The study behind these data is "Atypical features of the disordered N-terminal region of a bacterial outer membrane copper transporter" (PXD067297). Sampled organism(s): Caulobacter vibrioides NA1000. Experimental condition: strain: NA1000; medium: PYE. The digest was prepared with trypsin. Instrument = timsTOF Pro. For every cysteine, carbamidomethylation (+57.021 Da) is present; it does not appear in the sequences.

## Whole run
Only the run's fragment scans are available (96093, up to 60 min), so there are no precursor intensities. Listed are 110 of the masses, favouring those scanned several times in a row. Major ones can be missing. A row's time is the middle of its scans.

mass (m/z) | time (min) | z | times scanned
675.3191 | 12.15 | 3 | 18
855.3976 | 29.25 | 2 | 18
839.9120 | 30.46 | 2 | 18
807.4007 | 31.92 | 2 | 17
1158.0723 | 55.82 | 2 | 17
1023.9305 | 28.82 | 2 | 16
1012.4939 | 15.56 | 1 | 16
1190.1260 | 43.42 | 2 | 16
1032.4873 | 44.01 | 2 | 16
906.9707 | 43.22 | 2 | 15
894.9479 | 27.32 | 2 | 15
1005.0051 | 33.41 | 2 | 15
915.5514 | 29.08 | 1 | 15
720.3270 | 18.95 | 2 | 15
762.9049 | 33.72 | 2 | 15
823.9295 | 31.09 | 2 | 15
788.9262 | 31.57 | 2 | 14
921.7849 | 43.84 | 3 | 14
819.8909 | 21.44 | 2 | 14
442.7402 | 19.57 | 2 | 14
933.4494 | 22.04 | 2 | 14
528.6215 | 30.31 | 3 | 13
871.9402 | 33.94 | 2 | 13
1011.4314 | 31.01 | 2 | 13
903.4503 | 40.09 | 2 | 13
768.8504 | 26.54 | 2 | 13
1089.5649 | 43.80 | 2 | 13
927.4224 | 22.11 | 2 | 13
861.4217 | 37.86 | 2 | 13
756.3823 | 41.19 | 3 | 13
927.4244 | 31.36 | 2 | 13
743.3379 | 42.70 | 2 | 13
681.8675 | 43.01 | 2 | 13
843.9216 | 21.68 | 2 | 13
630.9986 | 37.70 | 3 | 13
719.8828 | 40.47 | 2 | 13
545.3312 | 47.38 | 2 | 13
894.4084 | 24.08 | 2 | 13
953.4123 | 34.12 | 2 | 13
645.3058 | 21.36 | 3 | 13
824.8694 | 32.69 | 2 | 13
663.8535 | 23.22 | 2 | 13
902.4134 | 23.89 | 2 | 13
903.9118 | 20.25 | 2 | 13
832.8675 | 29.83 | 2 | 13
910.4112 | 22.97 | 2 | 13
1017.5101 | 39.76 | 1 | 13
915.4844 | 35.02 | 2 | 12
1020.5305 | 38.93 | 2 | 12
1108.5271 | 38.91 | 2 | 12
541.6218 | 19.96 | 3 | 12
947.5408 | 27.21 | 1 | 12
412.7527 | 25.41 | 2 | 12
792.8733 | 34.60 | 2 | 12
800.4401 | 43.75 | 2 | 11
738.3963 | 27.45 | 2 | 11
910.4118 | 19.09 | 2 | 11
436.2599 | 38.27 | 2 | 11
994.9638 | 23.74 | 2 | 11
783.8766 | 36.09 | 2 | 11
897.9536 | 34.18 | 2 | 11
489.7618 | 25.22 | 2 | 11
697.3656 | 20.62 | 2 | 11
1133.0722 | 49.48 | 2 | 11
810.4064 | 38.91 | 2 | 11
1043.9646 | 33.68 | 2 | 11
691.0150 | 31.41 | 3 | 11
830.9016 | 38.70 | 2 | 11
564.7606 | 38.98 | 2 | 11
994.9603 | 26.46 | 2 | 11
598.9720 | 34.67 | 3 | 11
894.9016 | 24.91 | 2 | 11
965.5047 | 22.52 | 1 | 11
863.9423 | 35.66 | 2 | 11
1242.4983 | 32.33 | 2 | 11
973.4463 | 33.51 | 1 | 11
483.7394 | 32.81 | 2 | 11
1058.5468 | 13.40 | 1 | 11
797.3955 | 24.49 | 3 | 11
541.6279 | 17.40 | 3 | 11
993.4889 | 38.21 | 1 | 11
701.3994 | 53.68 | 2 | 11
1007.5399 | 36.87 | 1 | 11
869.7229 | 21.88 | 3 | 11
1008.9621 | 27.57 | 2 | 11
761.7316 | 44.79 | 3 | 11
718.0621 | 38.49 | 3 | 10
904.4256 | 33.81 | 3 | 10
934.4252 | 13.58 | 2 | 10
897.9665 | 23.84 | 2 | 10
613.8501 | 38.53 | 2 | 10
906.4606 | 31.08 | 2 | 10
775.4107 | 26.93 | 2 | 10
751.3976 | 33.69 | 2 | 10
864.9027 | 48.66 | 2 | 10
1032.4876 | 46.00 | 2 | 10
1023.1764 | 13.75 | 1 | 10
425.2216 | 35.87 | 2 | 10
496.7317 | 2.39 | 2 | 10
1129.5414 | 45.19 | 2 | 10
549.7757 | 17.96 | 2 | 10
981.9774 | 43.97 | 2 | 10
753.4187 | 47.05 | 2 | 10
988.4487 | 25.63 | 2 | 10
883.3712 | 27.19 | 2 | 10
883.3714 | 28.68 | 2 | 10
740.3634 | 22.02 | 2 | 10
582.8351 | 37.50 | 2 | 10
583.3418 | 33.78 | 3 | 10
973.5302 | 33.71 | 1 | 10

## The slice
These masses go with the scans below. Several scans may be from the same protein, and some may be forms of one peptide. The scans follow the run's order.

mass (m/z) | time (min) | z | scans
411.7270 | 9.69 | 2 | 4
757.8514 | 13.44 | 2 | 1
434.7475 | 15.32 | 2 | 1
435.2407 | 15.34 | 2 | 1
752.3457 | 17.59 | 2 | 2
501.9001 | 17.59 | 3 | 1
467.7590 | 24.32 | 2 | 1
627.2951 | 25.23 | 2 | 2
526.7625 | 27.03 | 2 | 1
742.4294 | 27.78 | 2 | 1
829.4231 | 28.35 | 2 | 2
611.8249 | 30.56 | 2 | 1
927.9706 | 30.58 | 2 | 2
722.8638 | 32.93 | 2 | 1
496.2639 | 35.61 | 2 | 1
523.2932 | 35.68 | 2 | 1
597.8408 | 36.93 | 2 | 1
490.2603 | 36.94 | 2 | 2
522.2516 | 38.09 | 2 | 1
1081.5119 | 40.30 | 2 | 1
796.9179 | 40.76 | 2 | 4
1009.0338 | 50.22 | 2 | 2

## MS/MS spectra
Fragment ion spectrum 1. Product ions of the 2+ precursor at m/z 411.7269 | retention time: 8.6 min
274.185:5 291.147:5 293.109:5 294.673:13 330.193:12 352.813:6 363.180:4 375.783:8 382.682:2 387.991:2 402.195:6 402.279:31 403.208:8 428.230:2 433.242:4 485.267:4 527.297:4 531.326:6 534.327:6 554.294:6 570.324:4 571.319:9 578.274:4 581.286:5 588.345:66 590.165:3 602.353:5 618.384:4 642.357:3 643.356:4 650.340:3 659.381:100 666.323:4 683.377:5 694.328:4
Suggested sequence: YAGEKVR
Assignment confidence: near certain, 99%
Could also be: none close
Source protein: Large ribosomal subunit protein uL6 (rplF, B8H4E9)
Explained peaks: 274.19 y2, 294.67 y5++, 330.19 y6++, 402.28 y3, 403.21 precursor-NH3++, 531.33 y4, 570.32 y5-H2O, 571.32 y5-NH3, 588.35 y5, 642.36 y6-NH3, 659.38 y6

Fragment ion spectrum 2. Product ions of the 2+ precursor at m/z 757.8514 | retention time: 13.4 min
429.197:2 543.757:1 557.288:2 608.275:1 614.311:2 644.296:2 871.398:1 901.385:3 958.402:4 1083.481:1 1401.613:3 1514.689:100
Suggested sequence: LGEEKGPCPDAADR
Assignment confidence: near certain, 99%
Could also be: none close
Source protein: Ribonucleoside-diphosphate reductase (CCNA_03607, A0A0H3CC10)
Explained peaks: 429.20 b4, 543.76 y10++, 557.29 b5, 608.28 y11++, 614.31 b6, 644.30 y6, 871.40 b8, 901.39 y8, 958.40 y9, 1083.48 b10, 1401.61 y13, 1514.69 precursor

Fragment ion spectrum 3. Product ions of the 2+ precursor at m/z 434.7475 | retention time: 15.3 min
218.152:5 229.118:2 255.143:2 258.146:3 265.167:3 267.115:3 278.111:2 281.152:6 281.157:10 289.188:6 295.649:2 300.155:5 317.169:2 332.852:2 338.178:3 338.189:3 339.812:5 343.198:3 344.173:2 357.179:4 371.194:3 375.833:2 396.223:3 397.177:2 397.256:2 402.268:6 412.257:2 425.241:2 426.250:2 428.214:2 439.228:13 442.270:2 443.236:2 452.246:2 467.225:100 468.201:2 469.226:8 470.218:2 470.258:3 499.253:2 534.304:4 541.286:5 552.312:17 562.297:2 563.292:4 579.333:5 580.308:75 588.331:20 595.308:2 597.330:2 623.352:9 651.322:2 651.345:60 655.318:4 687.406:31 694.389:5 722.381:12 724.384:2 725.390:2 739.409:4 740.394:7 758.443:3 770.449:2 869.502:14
Suggested sequence: unidentified

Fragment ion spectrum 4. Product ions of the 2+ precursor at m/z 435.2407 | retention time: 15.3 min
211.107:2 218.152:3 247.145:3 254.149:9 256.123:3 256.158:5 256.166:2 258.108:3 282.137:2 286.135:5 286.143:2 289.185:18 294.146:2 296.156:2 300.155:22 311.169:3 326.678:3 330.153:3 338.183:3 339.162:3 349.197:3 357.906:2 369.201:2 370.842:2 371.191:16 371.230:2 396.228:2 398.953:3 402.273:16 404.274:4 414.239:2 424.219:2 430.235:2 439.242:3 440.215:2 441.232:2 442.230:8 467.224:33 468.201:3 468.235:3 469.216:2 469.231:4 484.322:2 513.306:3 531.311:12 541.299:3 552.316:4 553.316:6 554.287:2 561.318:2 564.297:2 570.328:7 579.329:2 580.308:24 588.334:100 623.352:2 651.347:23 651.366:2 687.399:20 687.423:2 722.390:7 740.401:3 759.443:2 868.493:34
Suggested sequence: [Gln->pyro-Glu]-QAVGEIAAK
Assignment confidence: near certain, 99%
Could also be: none close
Source protein: Large ribosomal subunit protein uL6 (rplF, B8H4E9)
Explained peaks: 218.15 y2, 254.15 a3, 256.17 int(IAA), 289.19 y3, 300.16 int(GEI), 311.17 a4, 339.16 b4, 371.19 int(GEIA), 402.27 y4, 440.22 a5, 468.20 b5, 513.31 y5-H2O, 531.31 y5, 570.33 y6-H2O, 588.33 y6, 687.40 y7

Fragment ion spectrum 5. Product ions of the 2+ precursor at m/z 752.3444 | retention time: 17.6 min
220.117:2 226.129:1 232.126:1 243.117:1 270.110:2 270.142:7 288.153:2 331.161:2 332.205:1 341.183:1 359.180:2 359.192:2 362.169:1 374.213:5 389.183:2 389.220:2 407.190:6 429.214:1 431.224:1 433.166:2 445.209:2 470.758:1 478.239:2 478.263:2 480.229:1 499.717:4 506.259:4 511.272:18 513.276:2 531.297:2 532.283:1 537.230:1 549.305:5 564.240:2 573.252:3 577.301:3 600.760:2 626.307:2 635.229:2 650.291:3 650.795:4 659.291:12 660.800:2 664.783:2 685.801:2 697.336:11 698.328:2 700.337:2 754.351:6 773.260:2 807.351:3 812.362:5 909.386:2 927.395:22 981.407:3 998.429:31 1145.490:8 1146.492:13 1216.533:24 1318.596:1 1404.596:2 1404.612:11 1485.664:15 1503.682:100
Suggested sequence: VSTAFADDADHAQR
Assignment confidence: near certain, 99%
Could also be: none close
Source protein: Ribonucleoside-diphosphate reductase (CCNA_03607, A0A0H3CC10)
Explained peaks: 270.14 b3-H2O, 288.15 b3, 341.18 b4-H2O, 359.19 b4, 374.21 y3, 407.19 int(STAF), 478.26 a5, 499.72 y9++, 506.26 b5, 511.27 y4, 549.31 a6, 564.24 y10-H2O++, 573.25 y10++, 577.30 b6, 626.31 y5, 650.29 y12-H2O++, 650.80 y12-H2O++ M+1, 659.29 y12++, 697.34 y6, 807.35 b8, 812.36 y7, 909.39 y8-H2O, 927.40 y8, 981.41 y9-NH3, 998.43 y9, 1145.49 y10, 1216.53 y11, 1404.61 y13, 1503.68 precursor

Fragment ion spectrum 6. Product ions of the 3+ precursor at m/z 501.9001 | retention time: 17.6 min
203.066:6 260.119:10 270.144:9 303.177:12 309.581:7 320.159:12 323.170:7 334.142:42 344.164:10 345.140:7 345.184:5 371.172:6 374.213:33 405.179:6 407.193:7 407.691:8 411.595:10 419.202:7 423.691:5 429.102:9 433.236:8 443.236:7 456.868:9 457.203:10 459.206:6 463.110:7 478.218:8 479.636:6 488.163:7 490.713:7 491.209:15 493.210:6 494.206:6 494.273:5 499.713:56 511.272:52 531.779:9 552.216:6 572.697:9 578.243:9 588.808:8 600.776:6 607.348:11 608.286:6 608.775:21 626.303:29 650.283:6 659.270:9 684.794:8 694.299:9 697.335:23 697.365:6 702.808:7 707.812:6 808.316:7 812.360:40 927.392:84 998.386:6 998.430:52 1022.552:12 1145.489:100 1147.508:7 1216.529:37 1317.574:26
Same neutral mass as scan 5, in a different charge state and at about the same time. The peaks in common include scan 5's y5, y6, y7, y8, y9, y9++, y10 and y11.
Suggested sequence: VSTAFADDADHAQR
Assignment confidence: near certain, 99%
Could also be: none close
Source protein: Ribonucleoside-diphosphate reductase (CCNA_03607, A0A0H3CC10)
Explained peaks: 270.14 b3-H2O, 303.18 y2, 320.16 int(TAF), 374.21 y3, 407.19 int(STAF), 490.71 y9-H2O++, 491.21 y9-NH3++, 499.71 y9++, 511.27 y4, 608.29 y5-H2O, 608.78 y11++, 626.30 y5, 650.28 y12-H2O++, 694.30 y13-NH3++, 697.34 y6, 702.81 y13++, 812.36 y7, 927.39 y8, 998.43 y9, 1145.49 y10, 1216.53 y11, 1317.57 y12

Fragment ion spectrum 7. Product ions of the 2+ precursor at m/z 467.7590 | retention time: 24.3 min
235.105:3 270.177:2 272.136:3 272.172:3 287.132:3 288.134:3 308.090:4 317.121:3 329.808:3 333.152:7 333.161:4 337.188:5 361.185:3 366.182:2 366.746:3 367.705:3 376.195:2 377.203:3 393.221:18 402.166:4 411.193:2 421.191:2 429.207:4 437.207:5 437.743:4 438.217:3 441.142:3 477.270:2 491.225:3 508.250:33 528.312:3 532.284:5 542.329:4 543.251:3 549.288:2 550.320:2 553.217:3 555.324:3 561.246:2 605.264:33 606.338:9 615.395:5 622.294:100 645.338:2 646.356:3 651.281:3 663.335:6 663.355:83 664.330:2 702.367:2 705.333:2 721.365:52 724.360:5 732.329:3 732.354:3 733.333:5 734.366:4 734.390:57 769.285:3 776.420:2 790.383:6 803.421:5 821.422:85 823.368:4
Suggested sequence: ISAGGGVFAR
Assignment confidence: near certain, 99%
Could also be: none close
Source protein: NAD-specific glutamate dehydrogenase GdhZ (gdhZ, A0A0H3C571)
Explained peaks: 361.19 int(GGVF), 367.71 y8++, 376.20 y3-NH3, 393.22 y3, 532.28 y5-NH3, 606.34 y6, 663.36 y7, 734.39 y8, 803.42 y9-H2O, 821.42 y9

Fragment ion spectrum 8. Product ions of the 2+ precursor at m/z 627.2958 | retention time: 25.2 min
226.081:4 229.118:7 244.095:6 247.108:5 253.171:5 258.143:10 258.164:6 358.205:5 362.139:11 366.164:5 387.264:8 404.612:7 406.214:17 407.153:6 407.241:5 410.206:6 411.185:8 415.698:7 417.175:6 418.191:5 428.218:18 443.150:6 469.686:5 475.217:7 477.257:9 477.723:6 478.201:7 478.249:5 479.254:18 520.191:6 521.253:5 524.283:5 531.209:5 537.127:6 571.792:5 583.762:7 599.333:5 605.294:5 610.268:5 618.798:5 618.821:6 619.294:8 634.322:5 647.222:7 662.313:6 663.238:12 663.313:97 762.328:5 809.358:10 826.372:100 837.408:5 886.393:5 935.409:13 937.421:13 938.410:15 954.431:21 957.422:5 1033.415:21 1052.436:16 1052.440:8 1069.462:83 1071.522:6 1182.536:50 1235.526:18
Suggested sequence: ALDQYADAMQK
Assignment confidence: near certain, 99%
Could also be: none close
Source protein: NAD-specific glutamate dehydrogenase GdhZ (gdhZ, A0A0H3C571)
Explained peaks: 229.12 int(LD), 244.10 int(DQ), 258.14 y2-NH3, 406.21 y3, 407.15 int(DQY), 410.21 b4-H2O, 411.19 b4-NH3, 428.22 b4, 477.26 y4, 477.72 y8++, 634.32 a6, 662.31 b6, 663.31 y6, 809.36 y7-NH3, 826.37 y7, 937.42 y8-NH3, 954.43 y8, 1052.44 y9-NH3, 1069.46 y9, 1182.54 y10

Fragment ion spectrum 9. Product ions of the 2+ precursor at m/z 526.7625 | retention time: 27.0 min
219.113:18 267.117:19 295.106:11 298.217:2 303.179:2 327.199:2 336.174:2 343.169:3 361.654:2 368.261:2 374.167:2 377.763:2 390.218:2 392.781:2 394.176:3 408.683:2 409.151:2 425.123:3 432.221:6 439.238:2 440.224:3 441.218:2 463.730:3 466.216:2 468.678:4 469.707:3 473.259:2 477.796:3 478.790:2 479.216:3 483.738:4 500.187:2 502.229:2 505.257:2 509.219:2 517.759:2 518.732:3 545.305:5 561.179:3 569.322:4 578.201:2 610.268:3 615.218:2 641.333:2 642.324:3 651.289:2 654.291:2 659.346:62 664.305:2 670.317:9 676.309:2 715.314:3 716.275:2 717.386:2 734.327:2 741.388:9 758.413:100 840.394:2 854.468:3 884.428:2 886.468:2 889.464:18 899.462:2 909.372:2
Suggested sequence: YMVNLEQR
Assignment confidence: near certain, 99%
Could also be: none close
Source protein: NAD-specific glutamate dehydrogenase GdhZ (gdhZ, A0A0H3C571)
Explained peaks: 267.12 a2, 295.11 b2, 303.18 y2, 394.18 b3, 432.22 y3, 517.76 precursor-H2O++, 545.31 y4, 641.33 y5-H2O, 642.32 y5-NH3, 659.35 y5, 741.39 y6-NH3, 758.41 y6, 889.46 y7

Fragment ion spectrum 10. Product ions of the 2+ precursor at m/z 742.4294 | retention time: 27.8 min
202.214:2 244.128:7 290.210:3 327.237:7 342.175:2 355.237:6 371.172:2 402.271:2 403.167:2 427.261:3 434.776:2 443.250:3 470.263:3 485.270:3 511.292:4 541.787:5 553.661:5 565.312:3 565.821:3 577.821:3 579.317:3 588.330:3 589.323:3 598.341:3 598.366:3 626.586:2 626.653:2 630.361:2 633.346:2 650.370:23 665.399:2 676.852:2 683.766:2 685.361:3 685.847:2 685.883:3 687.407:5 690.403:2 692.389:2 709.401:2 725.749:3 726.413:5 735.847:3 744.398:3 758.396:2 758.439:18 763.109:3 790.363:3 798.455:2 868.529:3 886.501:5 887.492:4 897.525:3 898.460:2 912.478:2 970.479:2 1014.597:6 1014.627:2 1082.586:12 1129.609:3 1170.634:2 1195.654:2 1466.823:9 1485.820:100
Relative to scan 4, the neutral mass is about 614.38 Da heavier. The peaks in common include that scan's y4, y6 and y7. Shifted by that mass: scan 4's b5 to 1082.59 (b11 here).
Suggested sequence: IAGIDKQAVGEIAAK
Assignment confidence: near certain, 99%
Could also be: none close
Source protein: Large ribosomal subunit protein uL6 (rplF, B8H4E9)
Explained peaks: 327.24 a4, 355.24 b4, 402.27 y4, 470.26 b5, 485.27 int(IDKQ), 541.79 b11++, 565.31 y11++, 588.33 y6, 589.32 b12-H2O++, 598.34 b12++, 598.37 b6, 650.37 y13++, 685.88 y14++, 687.41 y7, 709.40 b7-NH3, 726.41 b7, 758.44 y8, 886.50 y9, 1014.60 y10, 1082.59 b11, 1129.61 y11, 1195.65 b12

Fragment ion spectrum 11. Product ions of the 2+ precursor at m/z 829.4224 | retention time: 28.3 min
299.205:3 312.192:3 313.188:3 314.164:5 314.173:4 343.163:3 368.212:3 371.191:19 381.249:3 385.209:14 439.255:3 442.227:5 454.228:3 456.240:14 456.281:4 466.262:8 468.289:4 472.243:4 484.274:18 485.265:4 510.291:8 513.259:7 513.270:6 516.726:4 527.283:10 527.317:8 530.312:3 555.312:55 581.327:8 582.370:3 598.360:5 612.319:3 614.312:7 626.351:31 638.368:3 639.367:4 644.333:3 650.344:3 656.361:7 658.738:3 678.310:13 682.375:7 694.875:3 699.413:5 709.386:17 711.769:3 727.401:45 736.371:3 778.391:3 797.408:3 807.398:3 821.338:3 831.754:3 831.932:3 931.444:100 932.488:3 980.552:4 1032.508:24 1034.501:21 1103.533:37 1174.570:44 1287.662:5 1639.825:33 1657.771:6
Suggested sequence: AVAELAATPGVTSEEGR
Assignment confidence: very likely, 90%
Could also be: none close
Source protein: NAD-specific glutamate dehydrogenase GdhZ (gdhZ, A0A0H3C571)
Explained peaks: 314.17 int(AEL), 371.19 b4, 385.21 int(AELA), 442.23 int(PGVTS), 456.28 a5, 466.26 b5-H2O, 484.27 b5, 527.32 a6, 555.31 b6, 598.36 a7, 626.35 b7, 644.33 y13++, 678.31 y6, 709.39 b8-H2O, 727.40 b8, 931.44 y9, 980.55 b11, 1032.51 y10, 1103.53 y11, 1174.57 y12, 1287.66 y13

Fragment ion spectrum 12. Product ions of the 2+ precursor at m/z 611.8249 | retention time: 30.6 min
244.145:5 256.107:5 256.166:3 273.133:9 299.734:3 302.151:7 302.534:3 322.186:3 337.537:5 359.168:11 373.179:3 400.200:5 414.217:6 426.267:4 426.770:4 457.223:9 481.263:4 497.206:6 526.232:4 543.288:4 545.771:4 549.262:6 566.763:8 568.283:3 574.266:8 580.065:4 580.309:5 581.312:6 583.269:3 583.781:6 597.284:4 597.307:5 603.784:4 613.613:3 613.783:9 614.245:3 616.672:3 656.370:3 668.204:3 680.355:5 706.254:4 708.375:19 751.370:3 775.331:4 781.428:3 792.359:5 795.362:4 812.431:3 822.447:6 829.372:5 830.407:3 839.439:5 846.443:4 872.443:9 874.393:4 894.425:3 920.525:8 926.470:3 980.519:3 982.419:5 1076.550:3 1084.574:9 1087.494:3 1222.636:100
Suggested sequence: SRDALLTDFGK
Assignment confidence: very likely, 90%
Could also be: none close
Source protein: Ribonucleoside-diphosphate reductase (CCNA_03607, A0A0H3CC10)
Explained peaks: 244.15 b2, 359.17 b3, 543.29 b5, 549.26 y5-H2O, 656.37 b6, 680.36 y6, 872.44 b8, 1076.55 b10, 1222.64 precursor

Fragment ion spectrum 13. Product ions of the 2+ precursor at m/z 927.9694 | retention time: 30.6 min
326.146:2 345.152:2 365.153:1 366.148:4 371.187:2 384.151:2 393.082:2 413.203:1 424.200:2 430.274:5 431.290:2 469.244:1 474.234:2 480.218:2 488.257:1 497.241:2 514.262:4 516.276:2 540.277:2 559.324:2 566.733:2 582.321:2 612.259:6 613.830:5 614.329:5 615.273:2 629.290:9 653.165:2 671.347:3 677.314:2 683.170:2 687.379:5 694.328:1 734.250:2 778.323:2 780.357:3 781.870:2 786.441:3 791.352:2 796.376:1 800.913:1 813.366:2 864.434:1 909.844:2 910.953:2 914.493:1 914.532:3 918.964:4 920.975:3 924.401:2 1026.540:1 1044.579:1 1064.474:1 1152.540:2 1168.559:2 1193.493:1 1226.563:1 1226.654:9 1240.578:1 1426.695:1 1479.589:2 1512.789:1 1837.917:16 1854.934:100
Suggested sequence: QQSGLDPSQQVQEAALR
Assignment confidence: near certain, 99%
Could also be: none close
Source protein: NAD-specific glutamate dehydrogenase GdhZ (gdhZ, A0A0H3C571)
Explained peaks: 326.15 b3-H2O, 384.15 b4-NH3, 413.20 int(LDPS), 430.27 y4, 497.24 b5-NH3, 514.26 b5, 540.28 int(PSQQV), 559.32 y5, 612.26 b6-NH3, 613.83 y11++, 614.33 y11++ M+1, 629.29 b6, 671.35 y12++, 687.38 y6, 786.44 y7, 813.37 b8, 914.49 y8, 918.96 precursor-H2O++, 924.40 b9-NH3, 1168.56 b11, 1226.65 y11, 1854.93 precursor

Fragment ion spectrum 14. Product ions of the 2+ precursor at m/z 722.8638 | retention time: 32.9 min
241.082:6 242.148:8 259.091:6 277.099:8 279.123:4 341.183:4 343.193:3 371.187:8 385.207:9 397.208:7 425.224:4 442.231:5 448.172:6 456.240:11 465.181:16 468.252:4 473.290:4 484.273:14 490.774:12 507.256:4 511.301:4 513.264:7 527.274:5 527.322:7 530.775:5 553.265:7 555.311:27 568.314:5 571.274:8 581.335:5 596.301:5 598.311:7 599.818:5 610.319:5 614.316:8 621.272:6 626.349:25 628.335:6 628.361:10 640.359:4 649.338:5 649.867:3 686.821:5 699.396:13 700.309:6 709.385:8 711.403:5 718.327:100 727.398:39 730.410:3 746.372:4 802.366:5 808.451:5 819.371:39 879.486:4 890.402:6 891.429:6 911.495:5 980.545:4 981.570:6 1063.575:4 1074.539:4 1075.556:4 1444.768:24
Against scan 11, this peptide measures about 213.12 Da lighter. The peaks in common include scan 11's b4, b5, b6, b7, b8 and b11. Shifted by that mass: scan 11's y6 to 465.18 (y4 here), y9 to 718.33 (y7 here), y10 to 819.37 (y8 here), y11 to 890.40 (y9 here), y13 to 1074.54 (y11 here).
Suggested sequence: AVAELAATPGVTSEE
Assignment confidence: near certain, 99%
Could also be: none close
Source protein: NAD-specific glutamate dehydrogenase GdhZ (gdhZ, A0A0H3C571)
Explained peaks: 242.15 b3, 259.09 y2-H2O, 277.10 y2, 341.18 int(AATP), 371.19 b4, 385.21 int(AELA), 442.23 int(PGVTS), 465.18 y4, 484.27 b5, 555.31 b6, 571.27 int(PGVTSE), 621.27 y6, 626.35 b7, 700.31 y7-H2O, 709.39 b8-H2O, 718.33 y7, 727.40 b8, 819.37 y8, 890.40 y9, 980.55 b11, 1063.58 b12-H2O, 1074.54 y11

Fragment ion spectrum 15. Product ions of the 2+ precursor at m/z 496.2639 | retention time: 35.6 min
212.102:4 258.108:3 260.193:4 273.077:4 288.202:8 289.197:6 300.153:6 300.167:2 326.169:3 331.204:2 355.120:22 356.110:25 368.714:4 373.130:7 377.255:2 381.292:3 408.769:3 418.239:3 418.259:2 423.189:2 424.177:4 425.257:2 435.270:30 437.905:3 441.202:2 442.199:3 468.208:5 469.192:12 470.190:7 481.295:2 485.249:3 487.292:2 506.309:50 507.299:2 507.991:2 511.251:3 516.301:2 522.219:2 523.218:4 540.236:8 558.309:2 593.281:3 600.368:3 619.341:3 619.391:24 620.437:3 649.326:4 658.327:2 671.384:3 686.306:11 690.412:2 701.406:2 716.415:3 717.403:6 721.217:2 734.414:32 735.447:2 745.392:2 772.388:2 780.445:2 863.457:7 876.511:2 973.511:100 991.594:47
Suggested sequence: QEDLAFLR
Assignment confidence: near certain, 99%
Could also be: none close
Source protein: NAD-specific glutamate dehydrogenase GdhZ (gdhZ, A0A0H3C571)
Explained peaks: 258.11 b2, 288.20 y2, 300.15 int(DLA), 355.12 b3-H2O, 356.11 b3-NH3, 373.13 b3, 418.24 y3-NH3, 435.27 y3, 468.21 b4-H2O, 469.19 b4-NH3, 506.31 y4, 540.24 b5-NH3, 619.39 y5, 686.31 b6-H2O, 716.42 y6-H2O, 734.41 y6, 863.46 y7

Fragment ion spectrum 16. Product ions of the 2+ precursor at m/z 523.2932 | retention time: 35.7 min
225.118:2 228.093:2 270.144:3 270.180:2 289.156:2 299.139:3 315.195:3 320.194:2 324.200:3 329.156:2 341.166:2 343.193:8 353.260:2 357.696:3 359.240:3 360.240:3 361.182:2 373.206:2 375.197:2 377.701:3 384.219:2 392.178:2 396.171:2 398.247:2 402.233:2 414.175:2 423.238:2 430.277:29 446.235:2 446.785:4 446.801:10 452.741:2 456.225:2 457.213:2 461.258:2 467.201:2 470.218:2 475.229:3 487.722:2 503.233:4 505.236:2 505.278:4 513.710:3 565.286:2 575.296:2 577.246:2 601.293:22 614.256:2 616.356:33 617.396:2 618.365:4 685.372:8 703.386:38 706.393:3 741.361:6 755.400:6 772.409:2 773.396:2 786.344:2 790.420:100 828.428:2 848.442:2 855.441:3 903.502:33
Suggested sequence: AAISSWAALR
Assignment confidence: near certain, 99%
Could also be: none close
Source protein: NAD-specific glutamate dehydrogenase GdhZ (gdhZ, A0A0H3C571)
Explained peaks: 343.19 b4, 359.24 y3, 430.28 y4, 616.36 y5, 685.37 y6-H2O, 703.39 y6, 772.41 y7-H2O, 773.40 y7-NH3, 790.42 y7, 903.50 y8

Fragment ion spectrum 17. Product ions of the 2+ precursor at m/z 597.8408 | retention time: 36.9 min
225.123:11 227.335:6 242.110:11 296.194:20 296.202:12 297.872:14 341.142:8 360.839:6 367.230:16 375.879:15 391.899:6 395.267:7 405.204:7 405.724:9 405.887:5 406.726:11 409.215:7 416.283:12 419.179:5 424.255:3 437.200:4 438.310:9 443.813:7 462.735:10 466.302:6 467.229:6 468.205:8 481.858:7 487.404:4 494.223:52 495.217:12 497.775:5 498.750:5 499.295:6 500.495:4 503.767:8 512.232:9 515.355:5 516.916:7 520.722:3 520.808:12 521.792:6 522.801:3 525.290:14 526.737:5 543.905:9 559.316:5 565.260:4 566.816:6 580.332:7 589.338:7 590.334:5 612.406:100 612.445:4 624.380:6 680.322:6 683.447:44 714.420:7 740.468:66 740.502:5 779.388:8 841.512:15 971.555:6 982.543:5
Suggested sequence: [Gln->pyro-Glu]-QLETGAPVVVAK
Assignment confidence: near certain, 99%
Could also be: none close
Source protein: NAD-specific glutamate dehydrogenase GdhZ (gdhZ, A0A0H3C571)
Explained peaks: 225.12 b2, 296.19 int(PVV), 367.23 int(APVV), 395.27 int(PVVV), 416.28 y4, 437.20 b4-H2O, 466.30 int(PVVVA), 494.22 b5-H2O, 512.23 b5, 515.36 y5, 565.26 b6-H2O, 612.41 y6, 680.32 b7, 683.45 y7, 740.47 y8, 779.39 b8, 841.51 y9

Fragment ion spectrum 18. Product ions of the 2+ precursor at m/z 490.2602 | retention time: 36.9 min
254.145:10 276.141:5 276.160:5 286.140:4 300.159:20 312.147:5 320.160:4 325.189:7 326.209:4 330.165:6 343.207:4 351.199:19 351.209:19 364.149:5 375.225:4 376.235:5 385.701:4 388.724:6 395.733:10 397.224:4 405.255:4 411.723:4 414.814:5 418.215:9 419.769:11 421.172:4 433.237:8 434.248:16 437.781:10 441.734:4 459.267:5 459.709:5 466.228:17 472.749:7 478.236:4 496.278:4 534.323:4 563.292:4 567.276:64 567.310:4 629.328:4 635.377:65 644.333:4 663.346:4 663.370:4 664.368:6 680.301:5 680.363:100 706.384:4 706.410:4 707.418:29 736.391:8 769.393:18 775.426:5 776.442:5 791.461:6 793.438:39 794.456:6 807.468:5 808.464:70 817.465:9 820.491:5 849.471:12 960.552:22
Suggested sequence: DALLTDFGK
Assignment confidence: near certain, 99%
Could also be: none close
Source protein: Ribonucleoside-diphosphate reductase (CCNA_03607, A0A0H3CC10)
Explained peaks: 300.16 b3, 330.17 int(LTD), 351.20 y3, 364.15 int(TDF), 397.22 y7++, 421.17 int(TDFG), 466.23 y4, 496.28 b5-H2O, 567.28 y5, 663.35 y6-NH3, 680.36 y6, 775.43 y7-H2O, 793.44 y7

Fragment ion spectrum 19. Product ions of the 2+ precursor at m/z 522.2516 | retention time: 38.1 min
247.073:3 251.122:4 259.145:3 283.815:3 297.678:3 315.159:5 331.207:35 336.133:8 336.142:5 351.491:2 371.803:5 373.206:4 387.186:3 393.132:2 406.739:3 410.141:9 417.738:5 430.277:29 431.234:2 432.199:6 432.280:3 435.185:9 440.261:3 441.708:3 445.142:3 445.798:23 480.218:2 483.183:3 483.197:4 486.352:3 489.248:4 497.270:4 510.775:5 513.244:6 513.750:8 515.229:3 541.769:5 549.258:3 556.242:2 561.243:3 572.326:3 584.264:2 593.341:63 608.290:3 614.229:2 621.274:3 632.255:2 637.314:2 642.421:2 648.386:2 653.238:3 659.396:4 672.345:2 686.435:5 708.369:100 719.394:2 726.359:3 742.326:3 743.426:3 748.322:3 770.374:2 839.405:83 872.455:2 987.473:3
Suggested sequence: GFMDYVGVR
Assignment confidence: near certain, 99%
Could also be: none close
Source protein: NAD-specific glutamate dehydrogenase GdhZ (gdhZ, A0A0H3C571)
Explained peaks: 247.07 int(MD), 331.21 y3, 336.14 b3, 410.14 int(MDY), 430.28 y4, 435.19 int(DYVG), 513.24 precursor-H2O++, 513.75 precursor-H2O++ M+1, 593.34 y5, 614.23 b5, 708.37 y6, 839.41 y7

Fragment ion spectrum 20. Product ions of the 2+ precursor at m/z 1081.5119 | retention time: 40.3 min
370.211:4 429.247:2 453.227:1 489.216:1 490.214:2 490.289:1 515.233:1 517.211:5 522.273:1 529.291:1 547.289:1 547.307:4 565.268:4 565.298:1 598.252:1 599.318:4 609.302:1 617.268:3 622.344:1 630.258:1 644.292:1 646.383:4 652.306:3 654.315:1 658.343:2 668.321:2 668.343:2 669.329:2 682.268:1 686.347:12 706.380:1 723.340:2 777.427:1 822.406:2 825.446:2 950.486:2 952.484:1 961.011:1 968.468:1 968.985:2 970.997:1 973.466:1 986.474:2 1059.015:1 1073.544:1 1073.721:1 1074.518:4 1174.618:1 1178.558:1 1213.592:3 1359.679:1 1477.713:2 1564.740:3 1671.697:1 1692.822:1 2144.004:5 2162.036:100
Suggested sequence: no confident match
Part of the spectrum fits: GAVAATQSPAMDIQVASNFER (2+), giving 370.21 b5, 599.32 b7, 652.31 y5, 686.35 b8, 723.34 y6, 822.41 y7, 1213.59 b13, 1477.71 y13, 1564.74 y14

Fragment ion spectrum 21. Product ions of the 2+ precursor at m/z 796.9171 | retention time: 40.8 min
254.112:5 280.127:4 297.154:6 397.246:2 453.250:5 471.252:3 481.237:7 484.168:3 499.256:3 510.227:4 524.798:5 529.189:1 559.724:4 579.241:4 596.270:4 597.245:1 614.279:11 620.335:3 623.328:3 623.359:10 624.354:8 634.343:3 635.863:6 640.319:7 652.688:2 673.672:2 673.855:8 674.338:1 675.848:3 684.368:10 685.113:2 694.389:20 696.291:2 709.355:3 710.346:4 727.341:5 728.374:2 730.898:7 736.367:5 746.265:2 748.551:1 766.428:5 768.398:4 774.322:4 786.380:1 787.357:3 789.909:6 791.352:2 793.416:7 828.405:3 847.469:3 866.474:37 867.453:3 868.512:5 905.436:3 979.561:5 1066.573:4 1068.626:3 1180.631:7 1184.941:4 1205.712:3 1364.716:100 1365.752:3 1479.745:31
Suggested sequence: IDPSNSLTAAYALTR
Assignment confidence: near certain, 99%
Could also be: none close
Source protein: NAD-specific glutamate dehydrogenase GdhZ (gdhZ, A0A0H3C571)
Explained peaks: 524.80 y10-H2O++, 596.27 b6-H2O, 597.25 b6-NH3, 614.28 b6, 623.36 y5, 634.34 y12++, 673.86 y13-H2O++, 694.39 y6, 709.36 b7-H2O, 828.41 b8, 866.47 y8, 979.56 y9, 1180.63 y11, 1364.72 y13, 1479.75 y14

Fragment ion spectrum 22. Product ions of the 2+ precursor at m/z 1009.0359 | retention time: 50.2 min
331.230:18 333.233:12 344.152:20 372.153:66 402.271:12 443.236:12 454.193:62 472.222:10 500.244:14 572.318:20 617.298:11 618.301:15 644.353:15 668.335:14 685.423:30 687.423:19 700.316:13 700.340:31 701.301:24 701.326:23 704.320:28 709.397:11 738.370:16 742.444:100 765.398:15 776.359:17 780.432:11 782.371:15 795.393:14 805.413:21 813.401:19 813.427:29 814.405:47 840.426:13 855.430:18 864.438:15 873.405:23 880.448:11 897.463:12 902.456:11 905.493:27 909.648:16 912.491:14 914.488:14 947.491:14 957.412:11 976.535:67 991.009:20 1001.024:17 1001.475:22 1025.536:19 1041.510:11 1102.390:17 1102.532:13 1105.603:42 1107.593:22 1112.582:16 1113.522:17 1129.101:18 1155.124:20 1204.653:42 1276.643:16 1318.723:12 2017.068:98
Suggested sequence: DAANVQTLVEAYGPSVAALK
Assignment confidence: near certain, 99%
Could also be: none close
Source protein: NAD-specific glutamate dehydrogenase GdhZ (gdhZ, A0A0H3C571)
Explained peaks: 331.23 y3, 344.15 a4, 372.15 b4, 402.27 y4, 454.19 b5-NH3, 685.42 y7, 700.32 b7, 742.44 y8, 795.39 b8-H2O, 813.40 b8, 905.49 y9, 912.49 b9, 976.54 y10, 1041.51 b10, 1105.60 y11, 1204.65 y12

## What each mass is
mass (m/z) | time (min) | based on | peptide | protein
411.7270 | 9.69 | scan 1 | YAGEKVR | rplF
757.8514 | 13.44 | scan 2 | LGEEKGPCPDAADR | Ribonucleoside-diphosphate reductase (A0A0H3CC10)
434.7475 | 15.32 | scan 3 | unassigned | -
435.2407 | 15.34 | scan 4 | [Gln->pyro-Glu]-QAVGEIAAK | rplF
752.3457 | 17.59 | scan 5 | VSTAFADDADHAQR | Ribonucleoside-diphosphate reductase (A0A0H3CC10)
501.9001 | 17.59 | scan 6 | VSTAFADDADHAQR | Ribonucleoside-diphosphate reductase (A0A0H3CC10)
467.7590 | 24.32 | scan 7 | ISAGGGVFAR | gdhZ
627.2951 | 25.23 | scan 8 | ALDQYADAMQK | gdhZ
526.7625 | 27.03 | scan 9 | YMVNLEQR | gdhZ
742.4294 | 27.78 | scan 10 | IAGIDKQAVGEIAAK | rplF
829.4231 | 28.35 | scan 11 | AVAELAATPGVTSEEGR | gdhZ
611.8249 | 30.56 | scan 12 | SRDALLTDFGK | Ribonucleoside-diphosphate reductase (A0A0H3CC10)
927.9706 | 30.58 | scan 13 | QQSGLDPSQQVQEAALR | gdhZ
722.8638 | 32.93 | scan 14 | AVAELAATPGVTSEE | gdhZ
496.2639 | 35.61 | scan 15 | QEDLAFLR | gdhZ
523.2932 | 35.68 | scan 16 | AAISSWAALR | gdhZ
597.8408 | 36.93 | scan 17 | [Gln->pyro-Glu]-QLETGAPVVVAK | gdhZ
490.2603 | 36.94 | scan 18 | DALLTDFGK | Ribonucleoside-diphosphate reductase (A0A0H3CC10)
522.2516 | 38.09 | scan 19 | GFMDYVGVR | gdhZ
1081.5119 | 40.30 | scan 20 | unassigned | -
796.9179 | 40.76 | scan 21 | IDPSNSLTAAYALTR | gdhZ
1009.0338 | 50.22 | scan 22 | DAANVQTLVEAYGPSVAALK | gdhZ

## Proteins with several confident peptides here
- Scans 1, 4 and 10: 3 peptides of Large ribosomal subunit protein uL6 (rplF, B8H4E9). These scans cover residues 133-147 and 164-170 of its 177 residues.
- Scans 2, 5, 6, 12 and 18: 4 peptides of Ribonucleoside-diphosphate reductase (CCNA_03607, A0A0H3CC10). These scans cover residues 41-51, 72-85 and 424-437 of its 627 residues.
- Scans 7, 8, 9, 11, 13, 14, 15, 16, 17, 19, 21 and 22: 12 peptides of NAD-specific glutamate dehydrogenase GdhZ (gdhZ, A0A0H3C571). These scans cover residues 6-20, 177-201, 266-277, 288-296, 662-678, 1036-1045, 1227-1234, 1302-1312, 1408-1427 and 1558-1567 of its 1607 residues.